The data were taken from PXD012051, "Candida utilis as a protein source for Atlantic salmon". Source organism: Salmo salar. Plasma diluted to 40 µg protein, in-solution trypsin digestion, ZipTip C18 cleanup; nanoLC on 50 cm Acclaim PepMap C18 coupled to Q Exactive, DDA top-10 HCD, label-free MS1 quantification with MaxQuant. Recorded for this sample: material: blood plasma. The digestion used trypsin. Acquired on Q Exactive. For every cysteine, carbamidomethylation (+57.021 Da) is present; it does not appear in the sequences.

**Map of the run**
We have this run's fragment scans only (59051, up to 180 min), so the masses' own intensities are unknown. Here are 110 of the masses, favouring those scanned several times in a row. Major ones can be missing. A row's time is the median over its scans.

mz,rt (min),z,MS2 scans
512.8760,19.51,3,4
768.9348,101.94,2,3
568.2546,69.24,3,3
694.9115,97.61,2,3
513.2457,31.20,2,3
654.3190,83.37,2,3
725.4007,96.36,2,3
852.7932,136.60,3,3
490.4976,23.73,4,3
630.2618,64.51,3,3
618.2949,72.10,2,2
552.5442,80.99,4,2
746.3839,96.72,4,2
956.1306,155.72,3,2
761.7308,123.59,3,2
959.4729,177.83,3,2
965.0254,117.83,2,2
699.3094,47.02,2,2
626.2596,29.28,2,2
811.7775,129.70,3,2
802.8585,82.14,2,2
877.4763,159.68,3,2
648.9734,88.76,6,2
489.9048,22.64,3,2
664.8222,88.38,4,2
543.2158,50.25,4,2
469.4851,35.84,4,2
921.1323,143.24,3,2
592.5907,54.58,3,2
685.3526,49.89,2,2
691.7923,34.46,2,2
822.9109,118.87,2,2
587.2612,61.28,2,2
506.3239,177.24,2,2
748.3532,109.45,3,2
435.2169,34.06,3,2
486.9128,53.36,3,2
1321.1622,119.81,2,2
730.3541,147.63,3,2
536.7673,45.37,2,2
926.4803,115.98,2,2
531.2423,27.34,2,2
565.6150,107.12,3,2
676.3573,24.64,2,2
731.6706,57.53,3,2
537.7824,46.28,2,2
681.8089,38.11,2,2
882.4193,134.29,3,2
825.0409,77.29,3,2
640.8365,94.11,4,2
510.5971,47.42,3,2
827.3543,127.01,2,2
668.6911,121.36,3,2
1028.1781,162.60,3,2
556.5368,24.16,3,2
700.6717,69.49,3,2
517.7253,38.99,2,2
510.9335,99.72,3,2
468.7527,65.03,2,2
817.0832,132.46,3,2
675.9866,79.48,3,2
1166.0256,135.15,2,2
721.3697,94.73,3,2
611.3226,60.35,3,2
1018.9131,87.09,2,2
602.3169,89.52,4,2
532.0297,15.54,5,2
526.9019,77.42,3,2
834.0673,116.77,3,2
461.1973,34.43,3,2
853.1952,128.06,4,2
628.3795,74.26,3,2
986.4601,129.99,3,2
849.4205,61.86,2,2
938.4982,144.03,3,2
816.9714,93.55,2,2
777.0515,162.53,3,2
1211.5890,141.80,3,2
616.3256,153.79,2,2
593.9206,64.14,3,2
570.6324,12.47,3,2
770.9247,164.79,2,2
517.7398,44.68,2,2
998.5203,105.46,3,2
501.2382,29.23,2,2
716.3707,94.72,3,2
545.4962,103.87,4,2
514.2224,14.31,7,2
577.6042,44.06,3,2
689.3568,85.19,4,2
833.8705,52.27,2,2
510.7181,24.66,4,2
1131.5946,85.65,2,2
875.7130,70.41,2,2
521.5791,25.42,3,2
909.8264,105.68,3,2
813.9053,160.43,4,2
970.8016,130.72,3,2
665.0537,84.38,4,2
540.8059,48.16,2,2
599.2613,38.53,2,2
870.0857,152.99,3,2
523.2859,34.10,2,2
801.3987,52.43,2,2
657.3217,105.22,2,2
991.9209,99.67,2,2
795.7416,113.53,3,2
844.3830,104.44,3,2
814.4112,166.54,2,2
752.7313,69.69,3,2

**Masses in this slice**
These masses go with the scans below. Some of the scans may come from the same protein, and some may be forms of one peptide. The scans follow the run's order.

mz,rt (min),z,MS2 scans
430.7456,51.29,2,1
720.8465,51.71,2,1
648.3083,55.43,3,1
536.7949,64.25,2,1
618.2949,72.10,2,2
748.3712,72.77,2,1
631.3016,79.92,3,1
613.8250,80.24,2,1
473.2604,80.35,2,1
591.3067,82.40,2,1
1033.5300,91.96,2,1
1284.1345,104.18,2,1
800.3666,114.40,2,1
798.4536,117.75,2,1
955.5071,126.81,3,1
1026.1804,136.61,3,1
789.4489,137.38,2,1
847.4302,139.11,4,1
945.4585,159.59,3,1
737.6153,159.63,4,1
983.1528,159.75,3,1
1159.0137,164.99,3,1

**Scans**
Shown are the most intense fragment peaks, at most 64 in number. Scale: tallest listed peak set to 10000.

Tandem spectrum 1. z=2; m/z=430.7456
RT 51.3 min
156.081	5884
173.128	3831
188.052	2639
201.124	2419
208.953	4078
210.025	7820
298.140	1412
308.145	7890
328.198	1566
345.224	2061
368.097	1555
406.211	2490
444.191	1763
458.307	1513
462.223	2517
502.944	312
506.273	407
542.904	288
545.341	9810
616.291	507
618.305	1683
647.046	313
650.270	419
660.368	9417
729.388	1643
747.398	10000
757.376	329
Peptide matches:
* LSDSLLGR - 0.99
Fragment ions: [(173.128, "a2+"), (201.124, "b2+"), (298.140, "b3-H2O+"), (328.198, "y3-NH3+"), (345.224, "y3+"), (458.307, "y4+"), (545.341, "y5+"), (660.368, "y6+"), (729.388, "y7-H2O+"), (747.398, "y7+")]

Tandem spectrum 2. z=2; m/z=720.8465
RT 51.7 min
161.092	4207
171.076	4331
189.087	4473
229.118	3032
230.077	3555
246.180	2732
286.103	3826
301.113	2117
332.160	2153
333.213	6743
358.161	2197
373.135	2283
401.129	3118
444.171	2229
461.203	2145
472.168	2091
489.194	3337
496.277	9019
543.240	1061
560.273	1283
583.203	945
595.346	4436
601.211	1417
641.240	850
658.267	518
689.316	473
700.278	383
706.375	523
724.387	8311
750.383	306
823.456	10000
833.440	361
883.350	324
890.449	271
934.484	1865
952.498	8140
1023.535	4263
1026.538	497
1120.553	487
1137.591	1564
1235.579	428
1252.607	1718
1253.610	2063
Peptide matches:
* STDNAEVEVYSVK - 0.99
Fragment ions: [(161.092, "a2+"), (171.076, "b2-H2O+"), (189.087, "b2+"), (229.118, "int(EV)"), (230.077, "int(DN)"), (246.180, "y2+"), (286.103, "b3-H2O+"), (301.113, "int(DNA)"), (333.213, "y3+"), (358.161, "int(EVE)"), (401.129, "b4-NH3+"), (461.203, "a5+"), (472.168, "b5-NH3+"), (489.194, "b5+"), (496.277, "y4+"), (595.346, "y5+"), (601.211, "b6-NH3+"), (700.278, "b7-NH3+"), (706.375, "y6-H2O+"), (724.387, "y6+"), (823.456, "y7+"), (934.484, "y8-H2O+"), (952.498, "y8+"), (1023.535, "y9+"), (1120.553, "y10-NH3+"), (1235.579, "y11-NH3+"), (1252.607, "y11+"), (1253.610, "y11+ iso1")]

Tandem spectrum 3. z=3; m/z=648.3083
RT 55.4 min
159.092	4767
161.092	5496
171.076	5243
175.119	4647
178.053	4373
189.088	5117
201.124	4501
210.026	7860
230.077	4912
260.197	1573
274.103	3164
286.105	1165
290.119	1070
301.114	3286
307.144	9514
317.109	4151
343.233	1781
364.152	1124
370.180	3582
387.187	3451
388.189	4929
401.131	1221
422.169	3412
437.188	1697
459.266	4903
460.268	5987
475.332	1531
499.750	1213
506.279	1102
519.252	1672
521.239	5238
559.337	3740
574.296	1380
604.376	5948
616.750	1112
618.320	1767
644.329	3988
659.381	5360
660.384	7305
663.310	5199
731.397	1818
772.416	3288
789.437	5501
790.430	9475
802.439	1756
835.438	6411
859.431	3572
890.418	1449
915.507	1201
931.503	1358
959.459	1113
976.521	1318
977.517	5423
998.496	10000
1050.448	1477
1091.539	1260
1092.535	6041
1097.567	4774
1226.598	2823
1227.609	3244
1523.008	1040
Compared with scan 2, this peptide measures about 502.22 Da heavier. The peaks in common include that scan's b2+. Shifted by that mass: that scan's y3+ to 835.438 (y7+ here), y4+ to 998.496 (y8+ here), y5+ to 1097.567 (y9+ here), y6+ to 1226.598 (y10+ here).
Peptide matches:
* STDNAEVEVYSVKVDCK - 0.99
Fragment ions: [(161.092, "a2+"), (171.076, "b2-H2O+"), (189.088, "b2+"), (286.105, "b3-H2O+"), (290.119, "y2-NH3+"), (301.114, "int(DNA)"), (307.144, "y2+"), (401.131, "b4-NH3+"), (422.169, "y3+"), (499.750, "y8++"), (521.239, "y4+"), (835.438, "y7+"), (998.496, "y8+"), (1097.567, "y9+"), (1226.598, "y10+"), (1227.609, "y10+ iso1")]

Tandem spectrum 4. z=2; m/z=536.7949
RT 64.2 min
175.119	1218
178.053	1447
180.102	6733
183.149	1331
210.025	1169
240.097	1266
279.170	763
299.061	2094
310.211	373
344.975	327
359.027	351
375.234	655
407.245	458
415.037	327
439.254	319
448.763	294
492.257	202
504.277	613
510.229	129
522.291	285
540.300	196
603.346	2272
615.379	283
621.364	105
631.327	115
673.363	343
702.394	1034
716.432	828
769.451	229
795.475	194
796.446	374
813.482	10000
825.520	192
Peptide matches:
* VCPLVTVER - 0.99
Fragment ions: [(175.119, "y1+"), (310.211, "int(PLV)"), (407.245, "y7++"), (504.277, "y4+"), (603.346, "y5+"), (716.432, "y6+"), (795.475, "y7-H2O+"), (813.482, "y7+")]

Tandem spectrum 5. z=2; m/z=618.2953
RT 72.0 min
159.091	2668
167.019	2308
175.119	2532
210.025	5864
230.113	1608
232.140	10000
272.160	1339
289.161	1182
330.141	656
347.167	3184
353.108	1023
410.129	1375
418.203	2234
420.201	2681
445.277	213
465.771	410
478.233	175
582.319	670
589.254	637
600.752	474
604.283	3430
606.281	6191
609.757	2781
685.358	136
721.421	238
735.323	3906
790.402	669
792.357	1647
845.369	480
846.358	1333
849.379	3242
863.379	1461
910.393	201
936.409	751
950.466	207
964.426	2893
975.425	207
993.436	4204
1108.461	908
Peptide matches:
* TGLTQMWAN(deam)GR - 0.99
Fragment ions: [(159.091, "Imm-W"), (175.119, "y1+"), (230.113, "int(TQ)"), (232.140, "y2+"), (272.160, "b3+"), (330.141, "y3-NH3+"), (347.167, "y3+"), (418.203, "y4+"), (604.283, "y5+"), (735.323, "y6+"), (846.358, "y7-NH3+"), (863.379, "y7+"), (964.426, "y8+")]

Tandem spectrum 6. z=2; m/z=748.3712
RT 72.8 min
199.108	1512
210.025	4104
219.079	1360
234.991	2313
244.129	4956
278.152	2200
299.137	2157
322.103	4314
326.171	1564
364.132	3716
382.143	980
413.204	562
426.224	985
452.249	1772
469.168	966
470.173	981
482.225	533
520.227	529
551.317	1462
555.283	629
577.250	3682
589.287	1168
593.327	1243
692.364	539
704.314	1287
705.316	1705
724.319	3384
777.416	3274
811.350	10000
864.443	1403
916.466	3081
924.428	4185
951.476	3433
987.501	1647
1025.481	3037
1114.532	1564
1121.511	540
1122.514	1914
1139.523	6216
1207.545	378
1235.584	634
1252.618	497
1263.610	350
Peptide matches:
* SGVINTLSFGGQCR - 0.99
Fragment ions: [(244.129, "b3+"), (520.227, "y4+"), (577.250, "y5+"), (724.319, "y6+"), (811.350, "y7+"), (924.428, "y8+"), (1025.481, "y9+"), (1121.511, "y10-H2O+"), (1139.523, "y10+"), (1235.584, "y11-NH3+"), (1252.618, "y11+")]

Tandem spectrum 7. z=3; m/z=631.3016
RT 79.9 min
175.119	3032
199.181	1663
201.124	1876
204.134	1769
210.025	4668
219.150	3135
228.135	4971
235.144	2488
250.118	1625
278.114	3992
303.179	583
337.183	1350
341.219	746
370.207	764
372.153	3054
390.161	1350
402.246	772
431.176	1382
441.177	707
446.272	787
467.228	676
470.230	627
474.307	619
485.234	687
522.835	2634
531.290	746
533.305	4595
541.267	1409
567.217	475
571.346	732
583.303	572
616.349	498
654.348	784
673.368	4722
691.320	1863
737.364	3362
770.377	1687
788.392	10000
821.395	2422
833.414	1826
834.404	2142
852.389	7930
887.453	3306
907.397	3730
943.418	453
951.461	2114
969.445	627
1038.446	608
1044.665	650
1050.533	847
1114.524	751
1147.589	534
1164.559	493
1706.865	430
Peptide matches:
* LPDSAVAVTMSECEVGAR - 0.90
Fragment ions: [(175.119, "y1+"), (303.179, "y3+"), (402.246, "y4+"), (531.290, "y5+"), (583.303, "b6+"), (654.348, "b7+"), (691.320, "y6+"), (907.397, "y8+"), (1038.446, "y9+")]

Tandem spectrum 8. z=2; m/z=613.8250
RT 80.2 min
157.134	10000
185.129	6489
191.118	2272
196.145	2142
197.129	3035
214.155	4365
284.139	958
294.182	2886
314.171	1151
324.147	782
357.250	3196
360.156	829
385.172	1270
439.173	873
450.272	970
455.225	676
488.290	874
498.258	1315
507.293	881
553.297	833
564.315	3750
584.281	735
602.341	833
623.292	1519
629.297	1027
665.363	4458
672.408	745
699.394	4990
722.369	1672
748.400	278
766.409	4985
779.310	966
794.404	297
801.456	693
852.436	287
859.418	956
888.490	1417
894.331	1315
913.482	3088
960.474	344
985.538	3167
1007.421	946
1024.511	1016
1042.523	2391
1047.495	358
Peptide matches:
* ALEFTTGGGVFK - 0.99
Fragment ions: [(157.134, "a2+"), (185.129, "b2+"), (294.182, "y2+"), (314.171, "b3+"), (450.272, "y4+"), (507.293, "y5+"), (564.315, "y6+"), (665.363, "y7+"), (748.400, "y8-H2O+"), (766.409, "y8+"), (913.482, "y9+"), (1024.511, "y10-H2O+"), (1042.523, "y10+")]
Probably mixed in: WHDIAVASTCPWIQR, 3+, precursor 613.97. Ions: b2+ 324.147, b3+ 439.173, y4+ 602.341, b5+ 623.292, y5+ 699.394, y7+ 960.474

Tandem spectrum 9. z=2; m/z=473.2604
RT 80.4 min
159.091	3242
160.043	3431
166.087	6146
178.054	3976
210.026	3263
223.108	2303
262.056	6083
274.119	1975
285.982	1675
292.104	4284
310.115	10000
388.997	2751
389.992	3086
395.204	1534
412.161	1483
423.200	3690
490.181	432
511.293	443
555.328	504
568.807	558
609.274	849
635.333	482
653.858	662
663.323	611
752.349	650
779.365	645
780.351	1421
Peptide matches: none found

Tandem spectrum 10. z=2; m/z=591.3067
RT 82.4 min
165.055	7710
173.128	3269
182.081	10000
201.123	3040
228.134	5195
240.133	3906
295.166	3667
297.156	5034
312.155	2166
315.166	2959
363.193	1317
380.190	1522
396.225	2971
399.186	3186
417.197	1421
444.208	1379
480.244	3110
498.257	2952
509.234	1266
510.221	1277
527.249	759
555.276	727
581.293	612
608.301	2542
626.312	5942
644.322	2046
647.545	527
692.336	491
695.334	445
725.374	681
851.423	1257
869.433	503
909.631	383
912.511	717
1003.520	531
Peptide matches: unknown

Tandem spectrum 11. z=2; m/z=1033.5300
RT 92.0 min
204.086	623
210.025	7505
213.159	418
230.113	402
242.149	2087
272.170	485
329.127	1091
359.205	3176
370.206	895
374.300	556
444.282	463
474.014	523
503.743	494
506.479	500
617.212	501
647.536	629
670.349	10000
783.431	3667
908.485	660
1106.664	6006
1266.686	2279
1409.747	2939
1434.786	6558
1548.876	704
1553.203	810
Peptide matches:
* LQQTCPACPLLLPVDSPR at M+1 - 0.99
Fragment ions: [(230.113, "int(QT)"), (242.149, "b2+"), (272.170, "y2+"), (329.127, "int(CPA)"), (359.205, "y3+"), (370.206, "b3+"), (670.349, "y6+"), (783.431, "y7+"), (1106.664, "y10+"), (1266.686, "y11+"), (1434.786, "y13+")]

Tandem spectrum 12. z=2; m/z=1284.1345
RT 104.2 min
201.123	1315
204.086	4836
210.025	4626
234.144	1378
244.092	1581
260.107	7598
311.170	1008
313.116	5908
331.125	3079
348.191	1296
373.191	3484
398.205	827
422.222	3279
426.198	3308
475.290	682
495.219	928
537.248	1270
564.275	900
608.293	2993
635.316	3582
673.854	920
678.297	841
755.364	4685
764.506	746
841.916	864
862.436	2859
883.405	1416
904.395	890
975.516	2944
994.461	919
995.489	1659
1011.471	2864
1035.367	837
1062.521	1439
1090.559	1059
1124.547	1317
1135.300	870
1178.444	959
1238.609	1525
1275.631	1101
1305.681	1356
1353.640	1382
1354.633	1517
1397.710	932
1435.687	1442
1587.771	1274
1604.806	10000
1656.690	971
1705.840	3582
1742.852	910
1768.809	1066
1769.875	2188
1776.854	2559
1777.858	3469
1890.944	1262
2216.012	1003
Peptide matches:
* DQSLFSLATPSDSKDINLCLQSK - 0.99
Fragment ions: [(201.123, "int(SL)"), (234.144, "y2+"), (244.092, "b2+"), (313.116, "b3-H2O+"), (331.125, "b3+"), (348.191, "int(SLF)"), (426.198, "b4-H2O+"), (475.290, "y4+"), (635.316, "y5+"), (678.297, "b6+"), (862.436, "b8+"), (975.516, "y8+"), (1062.521, "y19++"), (1090.559, "y9+"), (1275.631, "prec-NH3++"), (1305.681, "y11+"), (1587.771, "y14-NH3+"), (1604.806, "y14+"), (1705.840, "b16+"), (1776.854, "y16+"), (1777.858, "y16+ iso1")]

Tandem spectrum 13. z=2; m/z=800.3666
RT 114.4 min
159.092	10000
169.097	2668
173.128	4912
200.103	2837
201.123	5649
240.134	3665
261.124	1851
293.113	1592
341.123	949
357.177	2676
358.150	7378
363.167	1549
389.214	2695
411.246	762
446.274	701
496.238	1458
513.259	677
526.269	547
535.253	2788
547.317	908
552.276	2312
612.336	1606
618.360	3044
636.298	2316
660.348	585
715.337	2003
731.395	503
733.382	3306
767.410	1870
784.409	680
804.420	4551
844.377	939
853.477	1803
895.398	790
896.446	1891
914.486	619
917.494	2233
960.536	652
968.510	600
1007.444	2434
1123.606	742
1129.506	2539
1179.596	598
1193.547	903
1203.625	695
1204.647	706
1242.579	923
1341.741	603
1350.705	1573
Peptide matches:
* NGWISFCVTWDSK - 0.90
Fragment ions: [(159.092, "Imm-W"), (341.123, "b3-NH3+"), (358.150, "b3+"), (535.253, "y4+"), (636.298, "y5+"), (895.398, "y7+"), (1129.506, "y9+"), (1242.579, "y10+")]

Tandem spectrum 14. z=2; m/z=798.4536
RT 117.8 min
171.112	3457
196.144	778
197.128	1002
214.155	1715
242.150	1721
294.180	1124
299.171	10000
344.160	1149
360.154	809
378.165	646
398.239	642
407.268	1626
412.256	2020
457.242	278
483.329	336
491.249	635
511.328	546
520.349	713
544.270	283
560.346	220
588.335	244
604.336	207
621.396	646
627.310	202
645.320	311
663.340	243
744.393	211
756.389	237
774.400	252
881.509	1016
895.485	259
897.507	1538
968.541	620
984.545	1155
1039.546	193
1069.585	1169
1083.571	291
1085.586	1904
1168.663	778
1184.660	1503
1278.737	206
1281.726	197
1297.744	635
Peptide matches: no confident match

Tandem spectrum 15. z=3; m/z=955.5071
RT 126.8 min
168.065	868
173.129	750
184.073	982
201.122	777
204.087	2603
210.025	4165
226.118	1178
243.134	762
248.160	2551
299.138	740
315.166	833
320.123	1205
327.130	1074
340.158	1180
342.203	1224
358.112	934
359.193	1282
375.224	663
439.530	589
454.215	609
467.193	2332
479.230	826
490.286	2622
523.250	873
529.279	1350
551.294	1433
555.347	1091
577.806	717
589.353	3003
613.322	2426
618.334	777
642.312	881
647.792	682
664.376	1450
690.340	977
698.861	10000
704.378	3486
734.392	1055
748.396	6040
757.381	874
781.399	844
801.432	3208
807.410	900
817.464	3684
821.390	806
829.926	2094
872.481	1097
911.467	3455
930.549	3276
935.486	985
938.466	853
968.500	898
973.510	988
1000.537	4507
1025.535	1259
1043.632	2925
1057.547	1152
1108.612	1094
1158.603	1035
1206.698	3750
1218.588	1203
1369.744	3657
Peptide matches:
* ISNVHLHAQGPAGNVYYLLLDVLETK - 0.90
Fragment ions: [(173.129, "a2+"), (201.122, "b2+"), (226.118, "int(GPA)"), (243.134, "int(LE)"), (248.160, "y2+"), (315.166, "b3+"), (340.158, "int(PAGN)"), (342.203, "int(LLD)"), (359.193, "y3-H2O+"), (490.286, "y4+"), (529.279, "b10++"), (551.294, "b5+"), (577.806, "b11++"), (589.353, "y5+"), (613.322, "b12++"), (664.376, "b6+"), (690.340, "b14-NH3++"), (698.861, "b14++"), (704.378, "y6+"), (748.396, "b15++"), (801.432, "b7+"), (817.464, "y7+"), (829.926, "b16++"), (872.481, "b8+"), (911.467, "b17++"), (930.549, "y8+"), (1000.537, "b9+"), (1043.632, "y9+"), (1057.547, "b10+"), (1206.698, "y10+"), (1369.744, "y11+")]

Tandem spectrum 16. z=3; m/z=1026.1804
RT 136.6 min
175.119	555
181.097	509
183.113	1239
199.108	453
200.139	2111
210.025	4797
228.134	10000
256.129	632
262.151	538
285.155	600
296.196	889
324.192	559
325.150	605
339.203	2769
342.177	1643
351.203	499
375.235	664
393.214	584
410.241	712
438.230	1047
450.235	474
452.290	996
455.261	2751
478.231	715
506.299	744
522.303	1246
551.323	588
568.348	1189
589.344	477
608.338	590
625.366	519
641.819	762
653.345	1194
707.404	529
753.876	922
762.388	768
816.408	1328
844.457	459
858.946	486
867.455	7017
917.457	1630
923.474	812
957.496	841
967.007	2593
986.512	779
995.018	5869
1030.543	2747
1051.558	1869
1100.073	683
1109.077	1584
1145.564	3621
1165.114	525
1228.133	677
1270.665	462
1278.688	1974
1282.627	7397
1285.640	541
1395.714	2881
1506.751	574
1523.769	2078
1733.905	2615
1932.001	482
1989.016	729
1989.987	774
Peptide matches:
* VNQIGTLSESIKAAQDSFAAGWGVM(ox)VSHR at M+1 - 0.40
Fragment ions: [(175.119, "y1+"), (325.150, "b3-NH3+"), (342.177, "b3+"), (438.230, "b4-NH3+"), (455.261, "b4+"), (1282.627, "y24++")]

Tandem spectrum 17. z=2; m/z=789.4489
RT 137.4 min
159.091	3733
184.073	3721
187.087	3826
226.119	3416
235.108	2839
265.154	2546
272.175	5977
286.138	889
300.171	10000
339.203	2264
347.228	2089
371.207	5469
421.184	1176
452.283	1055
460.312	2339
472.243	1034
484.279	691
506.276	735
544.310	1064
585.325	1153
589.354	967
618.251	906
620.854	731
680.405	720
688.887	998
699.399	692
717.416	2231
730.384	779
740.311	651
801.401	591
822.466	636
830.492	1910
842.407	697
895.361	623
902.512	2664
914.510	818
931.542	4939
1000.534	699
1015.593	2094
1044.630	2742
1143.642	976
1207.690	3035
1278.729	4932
Peptide matches:
* LWAYLTIQELLSK - 0.99
Fragment ions: [(159.091, "Imm-W"), (235.108, "int(AY)"), (272.175, "a2+"), (300.171, "b2+"), (347.228, "y3+"), (371.207, "b3+"), (421.184, "int(WAY)"), (460.312, "y4+"), (484.279, "int(IQEL)"), (589.354, "y5+"), (699.399, "y6-H2O+"), (717.416, "y6+"), (730.384, "b6-H2O+"), (830.492, "y7+"), (914.510, "y8-NH3+"), (931.542, "y8+"), (1044.630, "y9+"), (1207.690, "y10+"), (1278.729, "y11+")]

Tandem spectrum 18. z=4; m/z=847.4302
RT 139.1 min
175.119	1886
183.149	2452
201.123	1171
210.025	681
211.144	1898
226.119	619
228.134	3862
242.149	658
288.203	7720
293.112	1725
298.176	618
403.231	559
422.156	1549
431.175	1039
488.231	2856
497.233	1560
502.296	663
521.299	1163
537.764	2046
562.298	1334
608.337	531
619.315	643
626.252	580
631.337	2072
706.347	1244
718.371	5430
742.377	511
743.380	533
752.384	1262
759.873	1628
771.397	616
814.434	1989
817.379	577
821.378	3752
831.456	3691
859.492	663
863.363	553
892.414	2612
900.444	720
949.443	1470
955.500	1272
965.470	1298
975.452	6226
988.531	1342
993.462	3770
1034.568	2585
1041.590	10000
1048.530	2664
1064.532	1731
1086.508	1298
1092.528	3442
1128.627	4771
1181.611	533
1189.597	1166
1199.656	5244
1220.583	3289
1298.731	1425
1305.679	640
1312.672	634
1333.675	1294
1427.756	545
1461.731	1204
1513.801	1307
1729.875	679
Peptide matches:
* RIYEGSDATVQLQGFYEEVASPLLSEVDLR at M+2 - 0.99
Fragment ions: [(175.119, "y1+"), (183.149, "int(PL-CO)"), (201.123, "int(TV)"), (211.144, "int(PL)"), (228.134, "int(VQ)"), (242.149, "int(QL)"), (288.203, "y2+"), (293.112, "int(YE)"), (298.176, "int(SPL)"), (403.231, "y3+"), (422.156, "int(YEE)"), (431.175, "int(SEVD)"), (488.231, "b9-H2O++"), (497.233, "b9++"), (502.296, "y4+"), (521.299, "y9++"), (537.764, "b10-H2O++"), (562.298, "b4+"), (619.315, "b5+"), (631.337, "y5+"), (706.347, "b6+"), (718.371, "y6+"), (759.873, "b14++"), (814.434, "y7-NH3+"), (821.378, "b7+"), (831.456, "y7+"), (892.414, "b8+"), (965.470, "a9+"), (975.452, "b9-H2O+"), (993.462, "b9+"), (1041.590, "y9+"), (1064.532, "a10+"), (1092.528, "b10+"), (1128.627, "y10+"), (1199.656, "y11+"), (1220.583, "b11+"), (1298.731, "y12+"), (1305.679, "a12+"), (1333.675, "b12+"), (1427.756, "y13+"), (1461.731, "b13+")]

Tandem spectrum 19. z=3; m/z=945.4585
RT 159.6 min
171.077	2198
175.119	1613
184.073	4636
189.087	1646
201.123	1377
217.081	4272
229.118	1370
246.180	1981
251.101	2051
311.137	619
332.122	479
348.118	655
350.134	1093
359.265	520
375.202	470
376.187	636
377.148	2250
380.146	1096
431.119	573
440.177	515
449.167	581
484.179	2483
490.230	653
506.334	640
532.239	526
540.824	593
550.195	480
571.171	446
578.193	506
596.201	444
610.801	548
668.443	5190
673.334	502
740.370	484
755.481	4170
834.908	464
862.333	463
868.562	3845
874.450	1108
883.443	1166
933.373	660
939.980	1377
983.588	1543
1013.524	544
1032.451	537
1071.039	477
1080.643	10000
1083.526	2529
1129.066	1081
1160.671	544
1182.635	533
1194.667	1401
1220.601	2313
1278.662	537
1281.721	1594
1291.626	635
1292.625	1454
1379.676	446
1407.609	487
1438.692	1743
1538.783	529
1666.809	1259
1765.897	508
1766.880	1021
Peptide matches:
* TDYSLDNFLVEVFAHGFEEDFIVK - 0.99
Fragment ions: [(189.087, "a2+"), (217.081, "b2+"), (246.180, "y2+"), (359.265, "y3+"), (375.202, "int(NFL)"), (376.187, "int(EVF)"), (377.148, "int(DNF)"), (380.146, "b3+"), (449.167, "b4-H2O+"), (490.230, "int(LDNF)"), (506.334, "y4+"), (610.801, "y10++"), (874.450, "y15-H2O++"), (883.443, "y15++"), (939.980, "y16++"), (1013.524, "y17++"), (1083.526, "y9+"), (1220.601, "y10+"), (1291.626, "y11+"), (1438.692, "y12+"), (1666.809, "y14+"), (1765.897, "y15+")]

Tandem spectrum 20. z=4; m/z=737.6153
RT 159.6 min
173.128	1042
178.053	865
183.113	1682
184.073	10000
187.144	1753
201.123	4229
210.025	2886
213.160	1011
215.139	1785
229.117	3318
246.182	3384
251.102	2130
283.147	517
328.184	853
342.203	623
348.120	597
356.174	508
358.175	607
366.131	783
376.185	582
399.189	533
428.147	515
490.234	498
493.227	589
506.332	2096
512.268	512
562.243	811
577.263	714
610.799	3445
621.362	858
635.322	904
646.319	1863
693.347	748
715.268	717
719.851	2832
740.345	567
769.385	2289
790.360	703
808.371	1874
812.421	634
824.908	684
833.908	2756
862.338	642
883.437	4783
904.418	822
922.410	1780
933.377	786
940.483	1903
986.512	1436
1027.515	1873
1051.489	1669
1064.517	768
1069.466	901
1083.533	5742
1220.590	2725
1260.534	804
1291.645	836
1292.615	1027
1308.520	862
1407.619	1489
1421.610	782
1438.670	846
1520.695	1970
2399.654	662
Compared with scan 19, the neutral mass is about 113.08 Da heavier. Shared peaks include that scan's y2+, y4+, y9+, y10+, y10++ and y15++. Shifted by that mass: that scan's b3+ to 493.227 (b4+ here).
Peptide matches:
* LTDYSLDNFLVEVFAHGFEEDFIVK - 0.99
Fragment ions: [(173.128, "int(SL-CO)"), (183.113, "int(SL-H2O)"), (187.144, "a2+"), (201.123, "int(SL)"), (213.160, "int(LV)"), (215.139, "b2+"), (229.117, "int(LD)"), (246.182, "y2+"), (251.102, "int(YS)"), (328.184, "int(VEV)"), (342.203, "int(LVE)"), (348.120, "int(DYS-H2O)"), (358.175, "int(EVF-H2O)"), (366.131, "int(DYS)"), (376.185, "int(EVF)"), (493.227, "b4+"), (506.332, "y4+"), (562.243, "b5-H2O+"), (610.799, "y10++"), (621.362, "y5+"), (646.319, "y11++"), (693.347, "b6+"), (719.851, "y12++"), (769.385, "y13++"), (790.360, "b7-H2O+"), (808.371, "b7+"), (824.908, "y14-H2O++"), (833.908, "y14++"), (883.437, "y15++"), (922.410, "b8+"), (1083.533, "y9+"), (1220.590, "y10+")]

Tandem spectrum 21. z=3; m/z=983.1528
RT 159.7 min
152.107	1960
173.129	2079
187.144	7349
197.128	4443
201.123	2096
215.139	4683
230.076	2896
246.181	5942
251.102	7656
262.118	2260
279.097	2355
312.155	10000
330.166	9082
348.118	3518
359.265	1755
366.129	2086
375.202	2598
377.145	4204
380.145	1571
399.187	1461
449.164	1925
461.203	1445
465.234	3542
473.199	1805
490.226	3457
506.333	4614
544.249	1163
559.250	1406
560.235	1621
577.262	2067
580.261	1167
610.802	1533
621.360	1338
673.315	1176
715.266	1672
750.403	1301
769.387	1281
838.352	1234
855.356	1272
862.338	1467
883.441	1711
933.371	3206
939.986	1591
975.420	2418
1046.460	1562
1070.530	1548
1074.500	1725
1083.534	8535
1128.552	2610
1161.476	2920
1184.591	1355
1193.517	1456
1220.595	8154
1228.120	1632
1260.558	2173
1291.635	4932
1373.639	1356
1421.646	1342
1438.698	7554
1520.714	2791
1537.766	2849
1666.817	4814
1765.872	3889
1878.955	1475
The same neutral mass as scan 20, at another charge and at about the same time. The peaks in common include that scan's y2+, y4+, y5+, y9+, y10+, y10++, y13++ and y15++.
Peptide matches:
* LTDYSLDNFLVEVFAHGFEEDFIVK - 0.99
Fragment ions: [(173.129, "int(SL-CO)"), (187.144, "a2+"), (197.128, "b2-H2O+"), (201.123, "int(SL)"), (215.139, "b2+"), (230.076, "int(DN)"), (246.181, "y2+"), (251.102, "int(YS)"), (262.118, "int(NF)"), (279.097, "int(DY)"), (312.155, "b3-H2O+"), (330.166, "b3+"), (348.118, "int(DYS-H2O)"), (359.265, "y3+"), (366.129, "int(DYS)"), (375.202, "int(NFL)"), (377.145, "int(DNF)"), (380.145, "int(TDY)"), (490.226, "int(LDNF)"), (506.333, "y4+"), (580.261, "b5+"), (610.802, "y10++"), (621.360, "y5+"), (750.403, "y6+"), (769.387, "y13++"), (883.441, "y15++"), (939.986, "y16++"), (1070.530, "y18++"), (1083.534, "y9+"), (1184.591, "y20++"), (1220.595, "y10+"), (1228.120, "y21++"), (1291.635, "y11+"), (1438.698, "y12+"), (1537.766, "y13+"), (1666.817, "y14+"), (1765.872, "y15+"), (1878.955, "y16+")]

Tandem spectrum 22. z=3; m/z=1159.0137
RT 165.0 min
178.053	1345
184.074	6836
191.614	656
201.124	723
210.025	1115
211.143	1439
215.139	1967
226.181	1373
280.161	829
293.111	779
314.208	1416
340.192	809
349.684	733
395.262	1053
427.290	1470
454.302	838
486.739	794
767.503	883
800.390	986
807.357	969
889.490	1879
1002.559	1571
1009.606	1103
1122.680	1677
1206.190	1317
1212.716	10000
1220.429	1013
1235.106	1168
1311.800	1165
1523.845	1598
Peptide matches: no reliable match

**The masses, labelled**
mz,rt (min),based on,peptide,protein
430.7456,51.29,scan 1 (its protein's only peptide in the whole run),LSDSLLGR,Anti-mullerian hormone (E3UBG7) (rests on one peptide)
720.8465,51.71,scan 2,STDNAEVEVYSVK,Inter-alpha-trypsin inhibitor heavy chain H3 (A0A1S3P3C8)
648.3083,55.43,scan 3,STDNAEVEVYSVKVDCK,Inter-alpha-trypsin inhibitor heavy chain H3 (A0A1S3P3C8)
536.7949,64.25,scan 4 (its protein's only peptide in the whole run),VCPLVTVER,5-hydroxytryptamine receptor 3A-like (A0ABM3D1H3) (rests on one peptide)
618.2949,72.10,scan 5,TGLTQMWAN(deam)GR,CRP
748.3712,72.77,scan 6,SGVINTLSFGGQCR,c7b
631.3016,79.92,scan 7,LPDSAVAVTMSECEVGAR,c7b
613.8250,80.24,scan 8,ALEFTTGGGVFK,CRP
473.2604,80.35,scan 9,no label,-
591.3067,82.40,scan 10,no label,-
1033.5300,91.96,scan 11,LQQTCPACPLLLPVDSPR at M+1,si:ch211-262h13.5
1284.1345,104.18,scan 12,DQSLFSLATPSDSKDINLCLQSK,CRP
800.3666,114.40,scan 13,NGWISFCVTWDSK,CRP
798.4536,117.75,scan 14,no label,-
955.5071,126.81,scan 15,ISNVHLHAQGPAGNVYYLLLDVLETK,si:ch211-262h13.5
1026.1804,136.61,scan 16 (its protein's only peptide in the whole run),VNQIGTLSESIKAAQDSFAAGWGVM(ox)VSHR at M+1 (only a guess),"ENO1 of Saccharomyces cerevisiae, a contaminant, if the peptide is right (rests on one peptide)"
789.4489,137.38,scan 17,LWAYLTIQELLSK,Inter-alpha-trypsin inhibitor heavy chain H3 (A0A1S3P3C8)
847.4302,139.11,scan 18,RIYEGSDATVQLQGFYEEVASPLLSEVDLR at M+2,Inter-alpha-trypsin inhibitor heavy chain H3 (A0A1S3P3C8)
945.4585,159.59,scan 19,TDYSLDNFLVEVFAHGFEEDFIVK,Inter-alpha-trypsin inhibitor heavy chain H3 (A0A1S3P3C8)
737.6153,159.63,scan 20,LTDYSLDNFLVEVFAHGFEEDFIVK,Inter-alpha-trypsin inhibitor heavy chain H3 (A0A1S3P3C8)
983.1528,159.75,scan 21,LTDYSLDNFLVEVFAHGFEEDFIVK,Inter-alpha-trypsin inhibitor heavy chain H3 (A0A1S3P3C8)
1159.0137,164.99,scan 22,no label,-

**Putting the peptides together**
- Scans 2, 3, 17, 18, 19, 20 and 21: 6 peptides of Inter-alpha-trypsin inhibitor heavy chain H3 (LOC106582936, A0A1S3P3C8). These scans cover residues 47-63, 459-488, 517-541 and 567-579 of its 910 residues.
- Scans 5, 8, 12 and 13: 4 peptides of Pentraxin family member (CRP, B5X672). These scans cover residues 70-92, 114-137 and 213-224 of its 231 residues.
- Scans 6 and 7: 2 peptides of Complement component C7 (c7b, A0A1S3LH18). These scans cover residues 155-168 and 777-794 of its 812 residues.
- Scans 11 and 15: 2 peptides of Fetuin-B (si:ch211-262h13.5, A0A1S3KKB4). These scans cover residues 59-84 and 139-156 of its 398 residues.